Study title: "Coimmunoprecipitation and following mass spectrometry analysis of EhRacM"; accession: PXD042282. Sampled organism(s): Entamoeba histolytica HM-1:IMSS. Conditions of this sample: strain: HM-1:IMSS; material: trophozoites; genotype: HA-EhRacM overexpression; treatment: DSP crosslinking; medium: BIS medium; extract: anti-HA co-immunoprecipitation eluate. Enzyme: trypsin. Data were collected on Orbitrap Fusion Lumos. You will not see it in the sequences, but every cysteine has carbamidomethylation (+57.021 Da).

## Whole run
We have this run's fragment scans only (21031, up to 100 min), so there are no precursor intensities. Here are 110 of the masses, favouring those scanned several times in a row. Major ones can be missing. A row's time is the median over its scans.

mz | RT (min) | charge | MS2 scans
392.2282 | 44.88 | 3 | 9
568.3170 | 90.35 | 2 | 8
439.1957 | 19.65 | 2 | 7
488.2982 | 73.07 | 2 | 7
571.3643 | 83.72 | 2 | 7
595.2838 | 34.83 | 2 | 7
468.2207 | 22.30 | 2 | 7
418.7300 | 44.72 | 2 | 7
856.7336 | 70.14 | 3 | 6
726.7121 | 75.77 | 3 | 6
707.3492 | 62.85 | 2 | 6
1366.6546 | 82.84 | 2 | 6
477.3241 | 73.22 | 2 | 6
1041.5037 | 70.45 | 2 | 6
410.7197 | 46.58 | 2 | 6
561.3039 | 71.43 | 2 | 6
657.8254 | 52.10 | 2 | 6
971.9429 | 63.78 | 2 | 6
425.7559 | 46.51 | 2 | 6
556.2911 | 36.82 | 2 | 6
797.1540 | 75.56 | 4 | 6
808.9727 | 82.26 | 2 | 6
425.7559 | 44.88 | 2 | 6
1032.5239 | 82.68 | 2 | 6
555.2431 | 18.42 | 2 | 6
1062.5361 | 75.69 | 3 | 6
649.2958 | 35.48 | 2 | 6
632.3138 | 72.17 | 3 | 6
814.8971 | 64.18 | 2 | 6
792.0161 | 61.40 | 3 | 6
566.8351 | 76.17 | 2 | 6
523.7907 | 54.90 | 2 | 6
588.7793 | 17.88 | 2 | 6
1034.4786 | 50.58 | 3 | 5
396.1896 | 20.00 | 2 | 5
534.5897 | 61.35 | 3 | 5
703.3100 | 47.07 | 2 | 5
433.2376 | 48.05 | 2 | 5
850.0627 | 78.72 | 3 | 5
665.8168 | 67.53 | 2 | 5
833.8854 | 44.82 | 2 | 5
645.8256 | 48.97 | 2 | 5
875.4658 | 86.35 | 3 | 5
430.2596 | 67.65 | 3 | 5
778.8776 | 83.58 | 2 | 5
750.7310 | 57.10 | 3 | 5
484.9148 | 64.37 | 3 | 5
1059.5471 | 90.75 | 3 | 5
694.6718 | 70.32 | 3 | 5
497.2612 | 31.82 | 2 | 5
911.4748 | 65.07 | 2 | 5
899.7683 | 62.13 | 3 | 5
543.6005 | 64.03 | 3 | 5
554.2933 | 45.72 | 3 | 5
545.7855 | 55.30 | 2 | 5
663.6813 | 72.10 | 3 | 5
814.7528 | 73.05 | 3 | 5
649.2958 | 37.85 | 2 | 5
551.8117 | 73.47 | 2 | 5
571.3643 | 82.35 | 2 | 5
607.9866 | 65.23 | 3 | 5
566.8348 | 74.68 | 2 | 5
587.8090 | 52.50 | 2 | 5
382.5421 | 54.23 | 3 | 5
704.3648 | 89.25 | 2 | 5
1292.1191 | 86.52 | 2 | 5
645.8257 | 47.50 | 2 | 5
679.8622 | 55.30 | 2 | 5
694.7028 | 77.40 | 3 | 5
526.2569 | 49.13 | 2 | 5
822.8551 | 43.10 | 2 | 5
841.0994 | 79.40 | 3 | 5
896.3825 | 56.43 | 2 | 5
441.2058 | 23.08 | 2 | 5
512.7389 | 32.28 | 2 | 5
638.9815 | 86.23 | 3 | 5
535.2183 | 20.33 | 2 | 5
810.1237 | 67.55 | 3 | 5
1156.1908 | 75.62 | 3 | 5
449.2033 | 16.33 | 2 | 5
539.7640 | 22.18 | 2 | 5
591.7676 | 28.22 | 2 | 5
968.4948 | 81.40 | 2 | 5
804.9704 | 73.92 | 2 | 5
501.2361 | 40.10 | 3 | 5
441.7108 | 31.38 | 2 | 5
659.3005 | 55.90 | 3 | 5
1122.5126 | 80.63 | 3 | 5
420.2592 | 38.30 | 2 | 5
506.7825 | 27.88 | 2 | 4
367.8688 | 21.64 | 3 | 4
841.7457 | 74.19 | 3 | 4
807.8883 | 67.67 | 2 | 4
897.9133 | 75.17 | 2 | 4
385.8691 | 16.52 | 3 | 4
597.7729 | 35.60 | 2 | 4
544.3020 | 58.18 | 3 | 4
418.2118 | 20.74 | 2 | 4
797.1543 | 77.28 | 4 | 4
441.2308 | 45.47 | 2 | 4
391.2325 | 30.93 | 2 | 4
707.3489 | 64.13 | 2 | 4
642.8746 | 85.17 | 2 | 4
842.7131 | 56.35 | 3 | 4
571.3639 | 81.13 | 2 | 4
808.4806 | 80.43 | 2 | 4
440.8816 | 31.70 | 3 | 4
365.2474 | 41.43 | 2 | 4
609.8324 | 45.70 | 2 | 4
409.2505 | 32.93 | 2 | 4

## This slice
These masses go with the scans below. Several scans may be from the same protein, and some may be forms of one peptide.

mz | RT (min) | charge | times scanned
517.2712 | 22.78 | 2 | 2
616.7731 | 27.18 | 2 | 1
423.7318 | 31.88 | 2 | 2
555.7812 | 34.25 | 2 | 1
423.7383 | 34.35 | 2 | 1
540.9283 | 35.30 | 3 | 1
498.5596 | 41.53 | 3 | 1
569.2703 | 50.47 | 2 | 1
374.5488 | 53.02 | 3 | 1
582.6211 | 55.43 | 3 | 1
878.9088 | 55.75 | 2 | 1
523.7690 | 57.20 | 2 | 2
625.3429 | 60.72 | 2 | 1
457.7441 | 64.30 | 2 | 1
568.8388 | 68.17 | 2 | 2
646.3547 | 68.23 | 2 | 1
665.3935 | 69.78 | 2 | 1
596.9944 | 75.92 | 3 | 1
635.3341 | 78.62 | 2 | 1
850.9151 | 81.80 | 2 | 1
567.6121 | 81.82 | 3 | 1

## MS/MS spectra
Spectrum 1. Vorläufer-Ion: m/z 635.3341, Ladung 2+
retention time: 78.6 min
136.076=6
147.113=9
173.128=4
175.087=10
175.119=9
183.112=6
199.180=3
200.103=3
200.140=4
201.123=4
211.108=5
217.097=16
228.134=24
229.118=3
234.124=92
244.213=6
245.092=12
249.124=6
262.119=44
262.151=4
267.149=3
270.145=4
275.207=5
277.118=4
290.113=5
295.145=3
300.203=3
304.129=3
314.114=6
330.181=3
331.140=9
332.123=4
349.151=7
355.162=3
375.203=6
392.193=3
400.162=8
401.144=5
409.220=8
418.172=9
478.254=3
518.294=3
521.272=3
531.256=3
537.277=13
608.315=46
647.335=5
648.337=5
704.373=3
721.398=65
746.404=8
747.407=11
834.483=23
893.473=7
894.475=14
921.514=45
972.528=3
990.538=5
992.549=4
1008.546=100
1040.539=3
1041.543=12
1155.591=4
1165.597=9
Proposed sequence: NFSSILAQFSR, probability 99%
Source protein: Coatomer subunit delta (EHI_126990, A0A8U0WP69)
Fragment matches:
1008.546 y9
234.124 a2
721.398 y6
608.315 y5
921.514 y8
262.119 b2
834.483 y7
537.277 y4
245.092 b2-NH3
175.119 y1
418.172 b4-H2O
331.140 b3-H2O
409.220 y3
349.151 b3
183.112 internal SI-H2O
990.538 y9-H2O
201.123 internal SI
173.128 internal SI-CO
262.151 y2
332.123 b3-NH3
531.256 b5-H2O
704.373 y6-NH3
392.193 y3-NH3
200.103 internal AQ

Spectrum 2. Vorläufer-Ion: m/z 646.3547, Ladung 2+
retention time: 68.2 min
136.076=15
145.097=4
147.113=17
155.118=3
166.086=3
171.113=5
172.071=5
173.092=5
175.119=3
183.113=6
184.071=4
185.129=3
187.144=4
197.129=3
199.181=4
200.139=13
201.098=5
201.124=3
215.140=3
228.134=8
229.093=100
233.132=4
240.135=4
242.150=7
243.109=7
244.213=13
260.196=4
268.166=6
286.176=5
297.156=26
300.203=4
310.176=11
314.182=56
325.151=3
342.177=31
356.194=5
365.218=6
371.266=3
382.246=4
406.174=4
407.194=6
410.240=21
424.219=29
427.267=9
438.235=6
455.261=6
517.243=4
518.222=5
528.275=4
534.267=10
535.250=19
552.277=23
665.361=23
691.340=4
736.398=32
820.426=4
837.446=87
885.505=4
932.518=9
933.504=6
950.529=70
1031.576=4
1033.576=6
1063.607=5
Proposed sequence: GGNILTAIQNYK, probability 99%
Source protein: Coatomer subunit delta (EHI_126990, A0A8U0WP69)
Fragment matches:
229.093 b3
837.446 y7
950.529 y8
314.182 a4
736.398 y6
342.177 b4
424.219 y3
665.361 y5
552.277 y4
535.250 y4-NH3
147.113 y1
136.076 immonium Y
200.139 internal NI-CO
310.176 y2
534.267 y4-H2O
427.267 a5
932.518 y8-H2O
228.134 internal NI
243.109 internal QN
242.150 internal IQ
933.504 y8-NH3
455.261 b5
438.235 b5-NH3
407.194 y3-NH3
268.166 internal LTA-H2O
172.071 internal GN
286.176 internal LTA
173.092 internal TA
201.098 a3
356.194 internal IQN
1063.607 y9
820.426 y7-NH3
145.097 internal TA-CO
187.144 internal LT-CO
406.174 internal QNY
215.140 internal LT
325.151 b4-NH3
197.129 internal LT-H2O
185.129 internal AI

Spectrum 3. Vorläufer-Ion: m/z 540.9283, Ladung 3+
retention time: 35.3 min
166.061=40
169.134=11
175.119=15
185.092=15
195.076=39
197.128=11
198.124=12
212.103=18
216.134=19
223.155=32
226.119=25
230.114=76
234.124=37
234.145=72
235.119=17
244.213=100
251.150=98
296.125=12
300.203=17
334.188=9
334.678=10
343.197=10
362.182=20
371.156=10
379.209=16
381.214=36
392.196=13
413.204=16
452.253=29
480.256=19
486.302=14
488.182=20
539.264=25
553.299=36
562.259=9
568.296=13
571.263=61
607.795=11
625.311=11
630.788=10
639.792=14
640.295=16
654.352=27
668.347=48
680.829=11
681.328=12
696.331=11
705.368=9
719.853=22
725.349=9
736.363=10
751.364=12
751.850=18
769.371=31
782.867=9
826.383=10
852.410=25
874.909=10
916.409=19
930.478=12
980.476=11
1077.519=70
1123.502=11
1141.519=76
Proposed sequence: TQLHPQM[+15.9949]DTTAFSK, probability 99%
Source protein: Coatomer subunit delta (EHI_126990, A0A8U0WP69)
Fragment matches:
251.150 internal LH
1141.519 y10
230.114 b2
234.145 y2
1077.519 y10-CH4SO
571.263 y10^2
381.214 y3
553.299 y5
223.155 internal LH-CO
769.371 y7
452.253 y4
654.352 y6
852.410 b7
226.119 internal PQ
539.264 y10-CH4SO^2
488.182 internal PQM[+15.9949]D
216.134 y2-H2O
916.409 y8
480.256 b4
751.850 y13-NH3^2
212.103 b2-H2O
235.119 internal HP
379.209 internal QLH
640.295 y11^2 isotope
639.792 y11^2
198.124 internal PQ-CO
751.364 y7-H2O
1123.502 y10-H2O
607.795 y11-CH4SO^2
696.331 y12^2
630.788 y11-H2O^2
343.197 b3
705.368 b6
562.259 y10-H2O^2

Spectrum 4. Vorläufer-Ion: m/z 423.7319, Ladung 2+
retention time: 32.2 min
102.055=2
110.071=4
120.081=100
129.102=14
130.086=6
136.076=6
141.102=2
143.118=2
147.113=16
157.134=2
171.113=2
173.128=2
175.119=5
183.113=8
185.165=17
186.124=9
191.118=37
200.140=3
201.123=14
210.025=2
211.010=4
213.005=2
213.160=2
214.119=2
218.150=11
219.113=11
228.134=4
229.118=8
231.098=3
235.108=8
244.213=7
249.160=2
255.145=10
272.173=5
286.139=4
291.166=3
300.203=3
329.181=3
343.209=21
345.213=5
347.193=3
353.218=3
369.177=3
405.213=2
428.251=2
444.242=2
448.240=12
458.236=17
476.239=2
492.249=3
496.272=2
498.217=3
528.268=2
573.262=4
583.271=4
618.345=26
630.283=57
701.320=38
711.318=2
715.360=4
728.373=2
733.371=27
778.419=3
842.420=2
Proposed sequence: LDGITEAK, probability 99%
Source protein: Coatomer subunit delta (EHI_126990, A0A8U0WP69)
Fragment matches:
733.371 y7
618.345 y6
147.113 y1
201.123 a2
129.102 y1-H2O
448.240 y4
218.150 y2
229.118 b2
130.086 y1-NH3
286.139 b3
715.360 y7-H2O
329.181 y3-H2O
347.193 y3
200.140 y2-H2O
102.055 immonium E
Likely interfering peptide: VINVNHVM[+15.9949]PTK [z=3] - b2 213.160, y3 345.213, y4 492.249, y6 728.373, y7 842.420

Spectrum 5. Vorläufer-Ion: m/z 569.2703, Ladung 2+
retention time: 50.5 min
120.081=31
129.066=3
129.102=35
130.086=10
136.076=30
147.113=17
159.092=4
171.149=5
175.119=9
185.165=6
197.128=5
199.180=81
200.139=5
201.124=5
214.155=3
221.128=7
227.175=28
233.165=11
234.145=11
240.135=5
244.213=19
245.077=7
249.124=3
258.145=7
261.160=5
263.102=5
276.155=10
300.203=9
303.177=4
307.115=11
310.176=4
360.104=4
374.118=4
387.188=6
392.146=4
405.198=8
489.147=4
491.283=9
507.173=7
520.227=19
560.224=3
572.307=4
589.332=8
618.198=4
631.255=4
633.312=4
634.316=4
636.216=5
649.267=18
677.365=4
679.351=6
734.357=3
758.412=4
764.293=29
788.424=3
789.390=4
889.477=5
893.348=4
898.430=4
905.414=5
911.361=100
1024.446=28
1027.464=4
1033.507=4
Proposed sequence: ILFDEDEEK, probability 99%
Source protein: Coatomer subunit delta (EHI_126990, A0A8U0WP69)
Fragment matches:
911.361 y7
199.180 a2
129.102 y1-H2O
120.081 immonium F
764.293 y6
1024.446 y8
227.175 b2
520.227 y4
649.267 y5
147.113 y1
233.165 internal LF-CO
130.086 y1-NH3
276.155 y2
405.198 y3
258.145 y2-H2O
245.077 internal DE
507.173 internal FDED
387.188 y3-H2O
261.160 internal LF
263.102 internal FD
374.118 internal EDE
893.348 y7-H2O
360.104 internal DED
489.147 internal DEDE
392.146 internal FDE
631.255 y5-H2O

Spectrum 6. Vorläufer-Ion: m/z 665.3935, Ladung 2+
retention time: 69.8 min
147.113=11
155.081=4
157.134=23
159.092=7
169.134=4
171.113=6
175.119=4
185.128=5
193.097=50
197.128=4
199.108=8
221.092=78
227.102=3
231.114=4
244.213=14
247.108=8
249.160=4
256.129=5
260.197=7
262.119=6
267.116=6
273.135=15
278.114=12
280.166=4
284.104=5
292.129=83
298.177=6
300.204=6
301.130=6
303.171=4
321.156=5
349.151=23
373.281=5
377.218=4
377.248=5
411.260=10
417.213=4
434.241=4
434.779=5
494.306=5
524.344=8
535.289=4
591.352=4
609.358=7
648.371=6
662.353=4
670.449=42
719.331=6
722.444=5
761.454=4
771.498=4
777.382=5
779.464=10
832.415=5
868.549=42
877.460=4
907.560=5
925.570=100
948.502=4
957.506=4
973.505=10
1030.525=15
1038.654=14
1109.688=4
Proposed sequence: GYAIGPTPSLLIK, probability 99%
Source protein: Coatomer subunit delta (EHI_126990, A0A8U0WP69)
Fragment matches:
925.570 y9
292.129 b3
221.092 b2
193.097 a2
670.449 y6
868.549 y8
157.134 internal AI-CO
1038.654 y10
147.113 y1
411.260 internal PSLL
199.108 internal PT
524.344 internal PSLLI
609.358 internal PTPSLL
260.197 y2
298.177 internal PSL
171.113 internal IG
434.779 y8^2
377.248 y7-H2O^2
256.129 internal GPT
907.560 y9-H2O
373.281 y3
185.128 internal AI
1109.688 y11
280.166 internal PSL-H2O
155.081 internal GP
771.498 y7
957.506 b10

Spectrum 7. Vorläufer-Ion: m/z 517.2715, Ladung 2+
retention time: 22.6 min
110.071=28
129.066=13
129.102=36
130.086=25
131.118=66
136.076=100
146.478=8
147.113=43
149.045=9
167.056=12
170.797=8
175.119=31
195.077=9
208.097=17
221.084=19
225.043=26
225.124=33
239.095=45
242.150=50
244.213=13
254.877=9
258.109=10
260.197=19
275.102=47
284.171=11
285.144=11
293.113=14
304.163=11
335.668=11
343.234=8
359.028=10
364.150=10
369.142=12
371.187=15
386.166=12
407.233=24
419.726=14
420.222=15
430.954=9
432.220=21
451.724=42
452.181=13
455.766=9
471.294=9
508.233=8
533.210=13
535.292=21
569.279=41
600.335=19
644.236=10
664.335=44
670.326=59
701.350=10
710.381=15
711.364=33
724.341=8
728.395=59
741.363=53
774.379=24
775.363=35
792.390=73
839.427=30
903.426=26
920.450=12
Proposed sequence: IQQEQM[+15.9949]IK, probability 99%
Source protein: Coatomer subunit delta (EHI_126990, A0A8U0WP69)
Fragment matches:
792.390 y6
728.395 y6-CH4SO
242.150 b2
664.335 y5
147.113 y1
451.724 y7-H2O^2
129.102 y1-H2O
775.363 y6-NH3
225.124 b2-NH3
903.426 y7-NH3
130.086 y1-NH3
407.233 y3
774.379 y6-H2O
535.292 y4
600.335 y5-CH4SO
260.197 y2
920.450 y7
386.166 internal QQE
471.294 y4-CH4SO
343.234 y3-CH4SO

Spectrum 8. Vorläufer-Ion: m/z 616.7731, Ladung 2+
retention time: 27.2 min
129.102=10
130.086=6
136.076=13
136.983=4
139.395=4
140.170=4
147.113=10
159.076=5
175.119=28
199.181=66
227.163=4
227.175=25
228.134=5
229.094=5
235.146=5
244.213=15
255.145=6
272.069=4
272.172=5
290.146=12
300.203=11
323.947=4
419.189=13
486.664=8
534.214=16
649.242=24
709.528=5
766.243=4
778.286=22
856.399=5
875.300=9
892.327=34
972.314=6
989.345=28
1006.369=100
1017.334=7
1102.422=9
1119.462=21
Proposed sequence: ILNNEDDEDR, probability 99%
Source protein: Coatomer subunit delta (EHI_126990, A0A8U0WP69)
Fragment matches:
1006.369 y8
199.181 a2
892.327 y7
175.119 y1
989.345 y8-NH3
227.175 b2
649.242 y5
778.286 y6
1119.462 y9
534.214 y4
419.189 y3
290.146 y2
1102.422 y9-NH3
875.300 y7-NH3
229.094 internal NN
228.134 internal LN

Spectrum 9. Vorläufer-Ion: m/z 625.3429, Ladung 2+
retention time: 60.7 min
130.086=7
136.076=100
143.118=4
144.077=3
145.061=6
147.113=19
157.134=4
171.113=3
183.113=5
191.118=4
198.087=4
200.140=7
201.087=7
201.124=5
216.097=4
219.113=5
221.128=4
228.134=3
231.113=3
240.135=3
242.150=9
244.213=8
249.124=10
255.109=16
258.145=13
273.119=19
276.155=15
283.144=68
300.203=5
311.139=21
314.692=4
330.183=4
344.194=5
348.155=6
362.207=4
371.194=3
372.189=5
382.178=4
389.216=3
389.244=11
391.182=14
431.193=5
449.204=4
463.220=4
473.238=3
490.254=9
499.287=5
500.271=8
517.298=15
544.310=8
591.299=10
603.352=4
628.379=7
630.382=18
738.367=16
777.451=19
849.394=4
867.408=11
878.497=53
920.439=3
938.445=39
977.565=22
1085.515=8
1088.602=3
Proposed sequence: GSQVTFIQLEK, probability 99%
Source protein: Coatomer subunit delta (EHI_126990, A0A8U0WP69)
Fragment matches:
878.497 y7
977.565 y8
147.113 y1
777.451 y6
273.119 b3
630.382 y5
255.109 b3-H2O
276.155 y2
517.298 y4
258.145 y2-H2O
389.244 y3
544.310 y9-H2O^2
500.271 y4-NH3
130.086 y1-NH3
145.061 b2
372.189 b4
344.194 a4
499.287 y4-H2O
362.207 internal TFI
1088.602 y9-NH3
473.238 b5
371.194 internal QLE
389.216 internal FIQ
Likely interfering peptide: YFAEFTVDEK [z=2] - b2 311.139, b3 382.178, y3 391.182, y4 490.254, y5 591.299, y6 738.367, y7 867.408, y8 938.445, y9 1085.515

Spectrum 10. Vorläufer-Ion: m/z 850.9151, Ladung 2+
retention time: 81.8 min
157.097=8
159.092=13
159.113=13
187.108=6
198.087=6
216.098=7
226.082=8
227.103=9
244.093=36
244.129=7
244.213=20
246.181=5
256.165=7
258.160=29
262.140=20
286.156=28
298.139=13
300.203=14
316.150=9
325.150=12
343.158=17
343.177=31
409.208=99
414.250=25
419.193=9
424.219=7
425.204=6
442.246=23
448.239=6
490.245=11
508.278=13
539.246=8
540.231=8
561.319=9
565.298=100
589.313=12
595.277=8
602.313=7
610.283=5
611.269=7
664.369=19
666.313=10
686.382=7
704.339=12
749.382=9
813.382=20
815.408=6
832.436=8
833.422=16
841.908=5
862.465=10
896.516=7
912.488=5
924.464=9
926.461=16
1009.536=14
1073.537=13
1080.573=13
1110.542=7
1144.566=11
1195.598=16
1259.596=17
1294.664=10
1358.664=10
Proposed sequence: QDVVDAFLFAM[+15.9949]SDVK, probability 99%
Source protein: Uncharacterized protein (EHI_008090, C4LYE4)
Fragment matches:
244.093 b2
813.382 y7
1259.596 y11
343.158 b3
1195.598 y11-CH4SO
926.461 y8
1009.536 y9-CH4SO
1080.573 y10-CH4SO
1073.537 y9
325.150 b3-H2O
1144.566 y10
862.465 y8-CH4SO
666.313 y6
1294.664 y12-CH4SO
1358.664 y12
749.382 y7-CH4SO
226.082 b2-H2O
540.231 b5-NH3
539.246 b5-H2O
595.277 y5
602.313 y6-CH4SO
611.269 b6-NH3
216.098 a2
424.219 b4-H2O
425.204 b4-NH3
448.239 y4
610.283 b6-H2O
246.181 y2
841.908 precursor-H2O^2

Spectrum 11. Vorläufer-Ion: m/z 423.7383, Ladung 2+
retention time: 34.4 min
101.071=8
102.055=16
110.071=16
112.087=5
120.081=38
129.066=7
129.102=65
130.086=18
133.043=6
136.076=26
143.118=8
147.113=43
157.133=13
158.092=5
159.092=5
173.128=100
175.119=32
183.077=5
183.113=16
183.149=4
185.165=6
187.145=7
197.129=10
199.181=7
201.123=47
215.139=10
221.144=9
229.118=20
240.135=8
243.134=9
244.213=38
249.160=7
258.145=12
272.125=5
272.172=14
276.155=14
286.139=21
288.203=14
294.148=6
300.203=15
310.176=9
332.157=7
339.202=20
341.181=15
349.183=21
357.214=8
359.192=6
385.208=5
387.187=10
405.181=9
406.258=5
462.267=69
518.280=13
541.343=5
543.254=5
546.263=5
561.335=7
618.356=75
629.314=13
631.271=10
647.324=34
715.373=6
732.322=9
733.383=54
Proposed sequence: LDGVISSR, probability 99%
Source protein: Uncharacterized protein (EHI_008090, C4LYE4)
Fragment matches:
618.356 y6
462.267 y4
733.383 y7
201.123 a2
175.119 y1
286.139 b3
349.183 y3
229.118 b2
258.145 a3
357.214 a4
561.335 y5
332.157 y3-NH3
715.373 y7-H2O
272.125 internal DGV
158.092 y1-NH3
385.208 b4
112.087 immonium R-NH3

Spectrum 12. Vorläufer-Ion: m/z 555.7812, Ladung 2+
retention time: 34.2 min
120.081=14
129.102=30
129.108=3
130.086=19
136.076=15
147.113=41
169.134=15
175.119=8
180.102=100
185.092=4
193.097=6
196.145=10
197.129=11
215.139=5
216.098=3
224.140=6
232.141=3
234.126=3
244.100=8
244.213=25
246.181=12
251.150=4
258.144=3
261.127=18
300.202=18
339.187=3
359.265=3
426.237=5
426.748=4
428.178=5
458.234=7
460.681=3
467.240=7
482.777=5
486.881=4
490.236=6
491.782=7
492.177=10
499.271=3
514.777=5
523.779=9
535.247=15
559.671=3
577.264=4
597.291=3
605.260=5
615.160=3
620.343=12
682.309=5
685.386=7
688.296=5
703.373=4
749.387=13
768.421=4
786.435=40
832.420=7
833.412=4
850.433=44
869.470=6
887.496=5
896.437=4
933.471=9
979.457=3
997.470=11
Proposed sequence: LM[+15.9949]TENM[+15.9949]IVK, probability 99%
Source protein: Coatomer subunit delta (EHI_126990, A0A8U0WP69)
Fragment matches:
850.433 y7
147.113 y1
786.435 y7-CH4SO
129.102 y1-H2O
130.086 y1-NH3
261.127 b2
749.387 y6
620.343 y5
246.181 y2
997.470 y8
197.129 b2-CH4SO
492.177 internal M[+15.9949]TEN
933.471 y8-CH4SO
523.779 precursor-CH4SO^2
685.386 y6-CH4SO
832.420 y7-H2O
490.236 y8-H2O^2
605.260 b5
688.296 b6-CH4SO
833.412 y7-NH3
577.264 a5
359.265 y3
979.457 y8-H2O

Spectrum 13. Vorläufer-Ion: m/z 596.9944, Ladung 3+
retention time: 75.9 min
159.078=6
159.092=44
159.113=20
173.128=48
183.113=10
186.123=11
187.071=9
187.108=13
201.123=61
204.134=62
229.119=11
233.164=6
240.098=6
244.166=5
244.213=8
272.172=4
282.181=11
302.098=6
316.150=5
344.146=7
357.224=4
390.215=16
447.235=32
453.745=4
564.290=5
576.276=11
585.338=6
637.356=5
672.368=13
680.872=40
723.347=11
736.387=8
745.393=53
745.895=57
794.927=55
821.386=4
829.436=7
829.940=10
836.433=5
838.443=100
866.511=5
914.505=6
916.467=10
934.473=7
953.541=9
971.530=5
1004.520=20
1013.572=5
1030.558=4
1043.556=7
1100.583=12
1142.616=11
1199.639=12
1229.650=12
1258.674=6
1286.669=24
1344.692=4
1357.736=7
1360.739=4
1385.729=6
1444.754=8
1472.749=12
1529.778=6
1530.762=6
Proposed sequence: ISVESLRPALFEGWGK, probability 99%
Source protein: Uncharacterized protein (EHI_008090, C4LYE4)
Fragment matches:
838.443 y15^2
204.134 y2
201.123 b2
745.895 y13^2 isotope
794.927 y14^2
745.393 y13^2
173.128 a2
159.092 immonium W
680.872 y12^2
447.235 y4
1004.520 y9
390.215 y3
187.108 y2-NH3
1472.749 y13-NH3
576.276 y5
282.181 b3-H2O
723.347 y6
186.123 y2-H2O
229.119 internal VE
1142.616 y10-H2O
183.113 b2-H2O
829.940 y15-H2O^2 isotope
187.071 internal EG
953.541 b9
736.387 y13-H2O^2
829.436 y15-H2O^2
159.078 internal EG-CO
836.433 y7
316.150 internal SVE
637.356 y11^2
357.224 internal SLR
1360.739 y12

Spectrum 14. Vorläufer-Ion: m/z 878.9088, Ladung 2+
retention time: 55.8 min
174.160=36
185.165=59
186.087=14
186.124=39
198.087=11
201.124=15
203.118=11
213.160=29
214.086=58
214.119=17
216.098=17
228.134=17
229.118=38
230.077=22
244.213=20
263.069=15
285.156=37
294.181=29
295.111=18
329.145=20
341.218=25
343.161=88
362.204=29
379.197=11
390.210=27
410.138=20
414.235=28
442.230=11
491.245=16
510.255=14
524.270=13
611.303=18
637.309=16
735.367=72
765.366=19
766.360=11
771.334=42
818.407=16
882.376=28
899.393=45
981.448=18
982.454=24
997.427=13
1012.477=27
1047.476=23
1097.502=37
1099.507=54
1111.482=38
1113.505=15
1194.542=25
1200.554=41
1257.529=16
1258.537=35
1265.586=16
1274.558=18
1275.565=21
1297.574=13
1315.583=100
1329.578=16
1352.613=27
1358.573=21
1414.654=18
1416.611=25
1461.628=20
Proposed sequence: LDNVDTSIQCTTDFK, probability 99%
Source protein: Coatomer subunit delta (EHI_126990, A0A8U0WP69)
Fragment matches:
1315.583 y11
343.161 b3
1099.507 y9
899.393 y7
771.334 y6
1200.554 y10
229.118 b2
294.181 y2
414.235 a4
1012.477 y8
329.145 internal DNV
1414.654 y12
611.303 y5
201.124 a2
510.255 y4
1297.574 y11-H2O
442.230 b4

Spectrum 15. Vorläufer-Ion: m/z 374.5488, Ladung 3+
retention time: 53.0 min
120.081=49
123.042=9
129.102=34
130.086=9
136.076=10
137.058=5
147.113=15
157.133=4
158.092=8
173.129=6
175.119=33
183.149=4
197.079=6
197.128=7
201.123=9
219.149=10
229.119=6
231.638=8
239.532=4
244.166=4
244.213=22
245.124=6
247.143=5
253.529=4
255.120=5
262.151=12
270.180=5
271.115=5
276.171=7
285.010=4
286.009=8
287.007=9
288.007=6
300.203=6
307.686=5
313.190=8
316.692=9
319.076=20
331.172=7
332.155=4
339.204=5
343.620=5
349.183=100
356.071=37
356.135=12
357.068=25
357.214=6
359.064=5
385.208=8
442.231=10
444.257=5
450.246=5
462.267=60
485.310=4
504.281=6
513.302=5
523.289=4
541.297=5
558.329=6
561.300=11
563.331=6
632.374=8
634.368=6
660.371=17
Compared with scan 11, the neutral mass is about 275.16 Da heavier. Recurring here: that scan's y1, y3 and y4. Moved by the same mass: scan 11's b2 to 504.281 (b4 here), b3 to 561.300 (b5 here), b4 to 660.371 (b6 here).
Proposed sequence: FKLDGVISSR, probability 99%
Source protein: Uncharacterized protein (EHI_008090, C4LYE4)
Fragment matches:
349.183 y3
462.267 y4
120.081 immonium F
175.119 y1
660.371 b6
262.151 y2
561.300 b5
201.123 internal IS
231.638 y4^2
158.092 y1-NH3
385.208 internal LDGV
632.374 a6
276.171 b2
331.172 y3-H2O
357.214 internal KLD
229.119 internal LD
245.124 y2-NH3
504.281 b4
173.129 internal IS-CO
444.257 y4-H2O
270.180 internal GVI
332.155 y3-NH3

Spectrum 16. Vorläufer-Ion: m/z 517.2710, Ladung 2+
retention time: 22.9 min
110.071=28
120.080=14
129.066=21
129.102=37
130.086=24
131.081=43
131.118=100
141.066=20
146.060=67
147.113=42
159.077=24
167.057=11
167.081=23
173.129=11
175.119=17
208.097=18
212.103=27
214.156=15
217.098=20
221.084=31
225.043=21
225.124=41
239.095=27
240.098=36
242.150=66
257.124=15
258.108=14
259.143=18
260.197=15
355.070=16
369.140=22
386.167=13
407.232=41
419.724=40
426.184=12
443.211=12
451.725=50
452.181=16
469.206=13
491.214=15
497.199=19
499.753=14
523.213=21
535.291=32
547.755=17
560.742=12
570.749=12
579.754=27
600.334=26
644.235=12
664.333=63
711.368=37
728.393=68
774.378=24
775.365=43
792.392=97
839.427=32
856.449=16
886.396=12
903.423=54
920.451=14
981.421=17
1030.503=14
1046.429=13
The same precursor as scan 7 and at about the same time. Recurring here: that scan's b2, y1, y2, y3, y4, y5, y6 and y7.
Proposed sequence: IQQEQM[+15.9949]IK, probability 99%
Source protein: Coatomer subunit delta (EHI_126990, A0A8U0WP69)
Fragment matches:
792.392 y6
728.393 y6-CH4SO
242.150 b2
664.333 y5
903.423 y7-NH3
451.725 y7-H2O^2
775.365 y6-NH3
147.113 y1
225.124 b2-NH3
407.232 y3
129.102 y1-H2O
535.291 y4
600.334 y5-CH4SO
130.086 y1-NH3
774.378 y6-H2O
856.449 y7-CH4SO
260.197 y2
214.156 a2
920.451 y7
386.167 internal QQE

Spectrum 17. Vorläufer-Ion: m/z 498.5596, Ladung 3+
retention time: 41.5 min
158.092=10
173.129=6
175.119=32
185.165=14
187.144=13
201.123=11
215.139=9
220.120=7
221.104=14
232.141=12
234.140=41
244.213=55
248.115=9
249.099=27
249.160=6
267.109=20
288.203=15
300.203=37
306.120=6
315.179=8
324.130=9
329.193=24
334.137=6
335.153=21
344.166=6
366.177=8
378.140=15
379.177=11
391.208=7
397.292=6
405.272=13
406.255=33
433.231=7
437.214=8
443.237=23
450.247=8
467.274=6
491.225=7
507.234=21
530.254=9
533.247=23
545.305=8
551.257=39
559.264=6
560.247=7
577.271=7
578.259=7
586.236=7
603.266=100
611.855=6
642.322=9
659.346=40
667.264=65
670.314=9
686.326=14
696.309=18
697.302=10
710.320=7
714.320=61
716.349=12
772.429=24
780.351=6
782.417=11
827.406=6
Proposed sequence: EHGLNYLCQM[+15.9949]GR, probability 99%
Source protein: Uncharacterized protein (EHI_008090, C4LYE4)
Fragment matches:
603.266 y5-CH4SO
667.264 y5
714.320 b6
551.257 b5
175.119 y1
249.099 b2-H2O
443.237 y4-CH4SO
533.247 b5-H2O
507.234 y4
267.109 b2
696.309 b6-H2O
686.326 a6
716.349 y6-CH4SO
232.141 y2
379.177 y3
158.092 y1-NH3
324.130 b3
315.179 y3-CH4SO
437.214 b4
827.406 b7
334.137 y5^2
306.120 b3-H2O
780.351 y6

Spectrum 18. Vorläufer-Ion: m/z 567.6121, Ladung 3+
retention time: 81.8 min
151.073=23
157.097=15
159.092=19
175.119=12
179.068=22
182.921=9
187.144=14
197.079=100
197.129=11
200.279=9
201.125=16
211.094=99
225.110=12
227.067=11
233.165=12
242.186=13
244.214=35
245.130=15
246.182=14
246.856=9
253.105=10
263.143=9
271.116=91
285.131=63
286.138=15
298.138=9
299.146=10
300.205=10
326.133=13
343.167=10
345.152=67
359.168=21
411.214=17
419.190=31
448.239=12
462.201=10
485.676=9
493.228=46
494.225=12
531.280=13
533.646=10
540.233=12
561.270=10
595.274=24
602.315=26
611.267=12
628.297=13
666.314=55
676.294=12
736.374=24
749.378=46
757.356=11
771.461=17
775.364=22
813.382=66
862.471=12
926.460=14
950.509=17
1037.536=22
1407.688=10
The same neutral mass as scan 10, at another charge and at about the same time. The peaks in common include that scan's b3, y2, y4, y5, y6, y7 and y8.
Proposed sequence: QDVVDAFLFAM[+15.9949]SDVK, probability 99%
Source protein: Uncharacterized protein (EHI_008090, C4LYE4)
Fragment matches:
813.382 y7
666.314 y6
602.315 y6-CH4SO
595.274 y5
775.364 b7
286.138 internal VDA
246.182 y2
926.460 y8
628.297 b6
326.133 b3-NH3
531.280 y5-CH4SO
448.239 y4
540.233 b5-NH3
862.471 y8-CH4SO
611.267 b6-NH3
757.356 b7-H2O
227.067 b2-NH3
343.167 b3
298.138 y5^2

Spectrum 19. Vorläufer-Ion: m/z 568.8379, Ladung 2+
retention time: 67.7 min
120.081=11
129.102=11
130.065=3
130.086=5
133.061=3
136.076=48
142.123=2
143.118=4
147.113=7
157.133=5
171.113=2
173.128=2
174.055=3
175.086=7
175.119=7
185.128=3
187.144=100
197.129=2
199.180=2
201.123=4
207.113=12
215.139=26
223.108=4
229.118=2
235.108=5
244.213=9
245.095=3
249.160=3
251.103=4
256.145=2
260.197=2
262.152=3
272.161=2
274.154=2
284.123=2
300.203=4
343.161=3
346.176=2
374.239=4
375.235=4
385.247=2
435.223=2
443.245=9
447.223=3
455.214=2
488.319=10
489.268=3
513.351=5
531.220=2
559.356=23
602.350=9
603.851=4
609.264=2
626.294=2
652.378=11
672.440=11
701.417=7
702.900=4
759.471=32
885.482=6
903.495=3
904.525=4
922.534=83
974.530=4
Proposed sequence: TIYSIALISR, probability 99%
Source protein: Coatomer subunit delta (EHI_126990, A0A8U0WP69)
Fragment matches:
187.144 a2
922.534 y8
136.076 immonium Y
759.471 y7
215.139 b2
559.356 y5
672.440 y6
488.319 y4
175.119 y1
157.133 internal IA-CO
251.103 internal YS
375.235 y3
904.525 y8-H2O
201.123 internal SI
223.108 internal YS-CO
262.152 y2
447.223 b4-H2O
185.128 internal IA
173.128 internal SI-CO
197.129 b2-H2O
272.161 internal SIA
385.247 internal SIAL
435.223 internal YSIA

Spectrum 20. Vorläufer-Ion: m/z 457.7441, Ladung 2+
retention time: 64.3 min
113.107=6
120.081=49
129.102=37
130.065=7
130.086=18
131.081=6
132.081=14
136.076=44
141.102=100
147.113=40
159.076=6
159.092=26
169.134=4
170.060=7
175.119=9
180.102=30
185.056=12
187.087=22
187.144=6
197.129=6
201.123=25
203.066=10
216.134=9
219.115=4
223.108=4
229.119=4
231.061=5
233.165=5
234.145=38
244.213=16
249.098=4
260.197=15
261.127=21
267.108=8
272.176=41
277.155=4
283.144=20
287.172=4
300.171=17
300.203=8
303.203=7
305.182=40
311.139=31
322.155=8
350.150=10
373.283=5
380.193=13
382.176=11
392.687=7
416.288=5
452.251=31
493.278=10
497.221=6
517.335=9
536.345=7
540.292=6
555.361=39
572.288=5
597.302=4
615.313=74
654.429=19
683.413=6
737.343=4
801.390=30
Proposed sequence: LWYFASK, probability 99%
Source protein: Uncharacterized protein (EHI_008090, C4LYE4)
Fragment matches:
615.313 y5
120.081 immonium F
136.076 immonium Y
272.176 a2
305.182 y3
147.113 y1
234.145 y2
129.102 y1-H2O
452.251 y4
311.139 internal YF
801.390 y6
159.092 immonium W
283.144 internal YF-CO
130.086 y1-NH3
300.171 b2
382.176 internal YFA
350.150 internal WY
216.134 y2-H2O
322.155 internal WY-CO
392.687 y6-NH3^2
497.221 internal WYF
159.076 internal AS
131.081 internal AS-CO
219.115 internal FA
287.172 y3-H2O
597.302 y5-H2O
Likely interfering peptide: EHILLSYTLGVK [z=3] - b2 267.108, y3 303.203, b3 380.193, y4 416.288, b4 493.278, y5 517.335

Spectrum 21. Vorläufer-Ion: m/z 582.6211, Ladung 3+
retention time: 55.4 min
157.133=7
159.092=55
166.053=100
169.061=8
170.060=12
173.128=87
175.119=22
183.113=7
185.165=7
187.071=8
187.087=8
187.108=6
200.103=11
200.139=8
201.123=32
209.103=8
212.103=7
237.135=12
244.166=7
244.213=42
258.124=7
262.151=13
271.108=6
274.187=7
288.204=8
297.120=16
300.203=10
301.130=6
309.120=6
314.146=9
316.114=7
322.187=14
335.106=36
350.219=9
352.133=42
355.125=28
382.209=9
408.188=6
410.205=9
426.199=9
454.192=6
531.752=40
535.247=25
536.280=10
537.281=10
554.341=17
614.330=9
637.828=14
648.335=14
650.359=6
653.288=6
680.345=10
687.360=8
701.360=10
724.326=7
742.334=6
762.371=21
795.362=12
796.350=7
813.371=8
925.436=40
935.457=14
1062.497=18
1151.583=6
Proposed sequence: EGADVLVHYNLGSESR, probability 99%
Source protein: Uncharacterized protein (EHI_008090, C4LYE4)
Fragment matches:
531.752 y9^2
925.436 y8
355.125 b4-H2O
535.247 y5
175.119 y1
762.371 y7
1062.497 y9
648.335 y6
637.828 y11^2
262.151 y2
350.219 internal LVH
187.071 b2
169.061 b2-H2O
687.360 y12^2
454.192 b5-H2O

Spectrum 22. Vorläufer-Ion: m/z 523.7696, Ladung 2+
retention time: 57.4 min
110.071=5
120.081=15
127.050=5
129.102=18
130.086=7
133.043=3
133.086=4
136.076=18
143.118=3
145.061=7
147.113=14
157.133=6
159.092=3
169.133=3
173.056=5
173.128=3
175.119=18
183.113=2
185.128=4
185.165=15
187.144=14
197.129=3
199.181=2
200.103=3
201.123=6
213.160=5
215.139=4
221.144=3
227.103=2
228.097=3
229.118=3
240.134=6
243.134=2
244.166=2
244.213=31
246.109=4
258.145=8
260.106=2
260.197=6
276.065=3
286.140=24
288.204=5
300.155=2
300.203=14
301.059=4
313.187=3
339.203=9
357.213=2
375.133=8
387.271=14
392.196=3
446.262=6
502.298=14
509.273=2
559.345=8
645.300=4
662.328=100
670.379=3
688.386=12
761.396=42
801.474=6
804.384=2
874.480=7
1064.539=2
Proposed sequence: GDLVCDVIR, probability 99%
Source protein: Uncharacterized protein (EHI_008090, C4LYE4)
Fragment matches:
662.328 y5
761.396 y6
286.140 b3
175.119 y1
185.165 internal LV-CO
502.298 y4
387.271 y3
258.145 a3
375.133 internal VCD
874.480 y7
145.061 a2
201.123 internal DL-CO
173.056 b2
213.160 internal LV
288.204 y2
645.300 y5-NH3
276.065 internal CD
133.043 immonium C(cam)
229.118 internal DL
260.106 internal VC

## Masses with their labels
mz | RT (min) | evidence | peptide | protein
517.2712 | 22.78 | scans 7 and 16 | IQQEQM[+15.9949]IK | Coatomer subunit delta (A0A8U0WP69)
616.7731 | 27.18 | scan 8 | ILNNEDDEDR | Coatomer subunit delta (A0A8U0WP69)
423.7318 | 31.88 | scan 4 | LDGITEAK | Coatomer subunit delta (A0A8U0WP69)
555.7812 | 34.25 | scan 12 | LM[+15.9949]TENM[+15.9949]IVK | Coatomer subunit delta (A0A8U0WP69)
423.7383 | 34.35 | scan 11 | LDGVISSR | Uncharacterized protein (C4LYE4)
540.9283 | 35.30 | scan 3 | TQLHPQM[+15.9949]DTTAFSK | Coatomer subunit delta (A0A8U0WP69)
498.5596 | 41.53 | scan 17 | EHGLNYLCQM[+15.9949]GR | Uncharacterized protein (C4LYE4)
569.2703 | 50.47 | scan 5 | ILFDEDEEK | Coatomer subunit delta (A0A8U0WP69)
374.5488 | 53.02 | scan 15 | FKLDGVISSR | Uncharacterized protein (C4LYE4)
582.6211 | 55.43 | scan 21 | EGADVLVHYNLGSESR | Uncharacterized protein (C4LYE4)
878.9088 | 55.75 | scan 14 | LDNVDTSIQCTTDFK | Coatomer subunit delta (A0A8U0WP69)
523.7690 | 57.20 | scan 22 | GDLVCDVIR | Uncharacterized protein (C4LYE4)
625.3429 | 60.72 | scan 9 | GSQVTFIQLEK | Coatomer subunit delta (A0A8U0WP69)
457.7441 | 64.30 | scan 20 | LWYFASK | Uncharacterized protein (C4LYE4)
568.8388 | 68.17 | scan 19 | TIYSIALISR | Coatomer subunit delta (A0A8U0WP69)
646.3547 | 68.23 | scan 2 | GGNILTAIQNYK | Coatomer subunit delta (A0A8U0WP69)
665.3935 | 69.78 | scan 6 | GYAIGPTPSLLIK | Coatomer subunit delta (A0A8U0WP69)
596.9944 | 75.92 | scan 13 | ISVESLRPALFEGWGK | Uncharacterized protein (C4LYE4)
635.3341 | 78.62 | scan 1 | NFSSILAQFSR | Coatomer subunit delta (A0A8U0WP69)
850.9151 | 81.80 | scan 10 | QDVVDAFLFAM[+15.9949]SDVK | Uncharacterized protein (C4LYE4)
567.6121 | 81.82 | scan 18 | QDVVDAFLFAM[+15.9949]SDVK | Uncharacterized protein (C4LYE4)

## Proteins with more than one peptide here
- Scans 1, 2, 3, 4, 5, 6, 7, 8, 9, 12, 14, 16 and 19: 12 peptides of Coatomer subunit delta (EHI_126990, A0A8U0WP69). These scans cover residues 2-23, 26-36, 40-50, 91-98, 195-202, 237-255, 275-283, 332-345, 357-369 and 487-501 of its 504 residues.
- Scans 10, 11, 13, 15, 17, 18, 20, 21 and 22: 8 peptides of Uncharacterized protein (EHI_008090, C4LYE4). These scans cover residues 7-22, 43-49, 299-307, 325-336, 350-359, 416-430 and 467-482 of its 482 residues.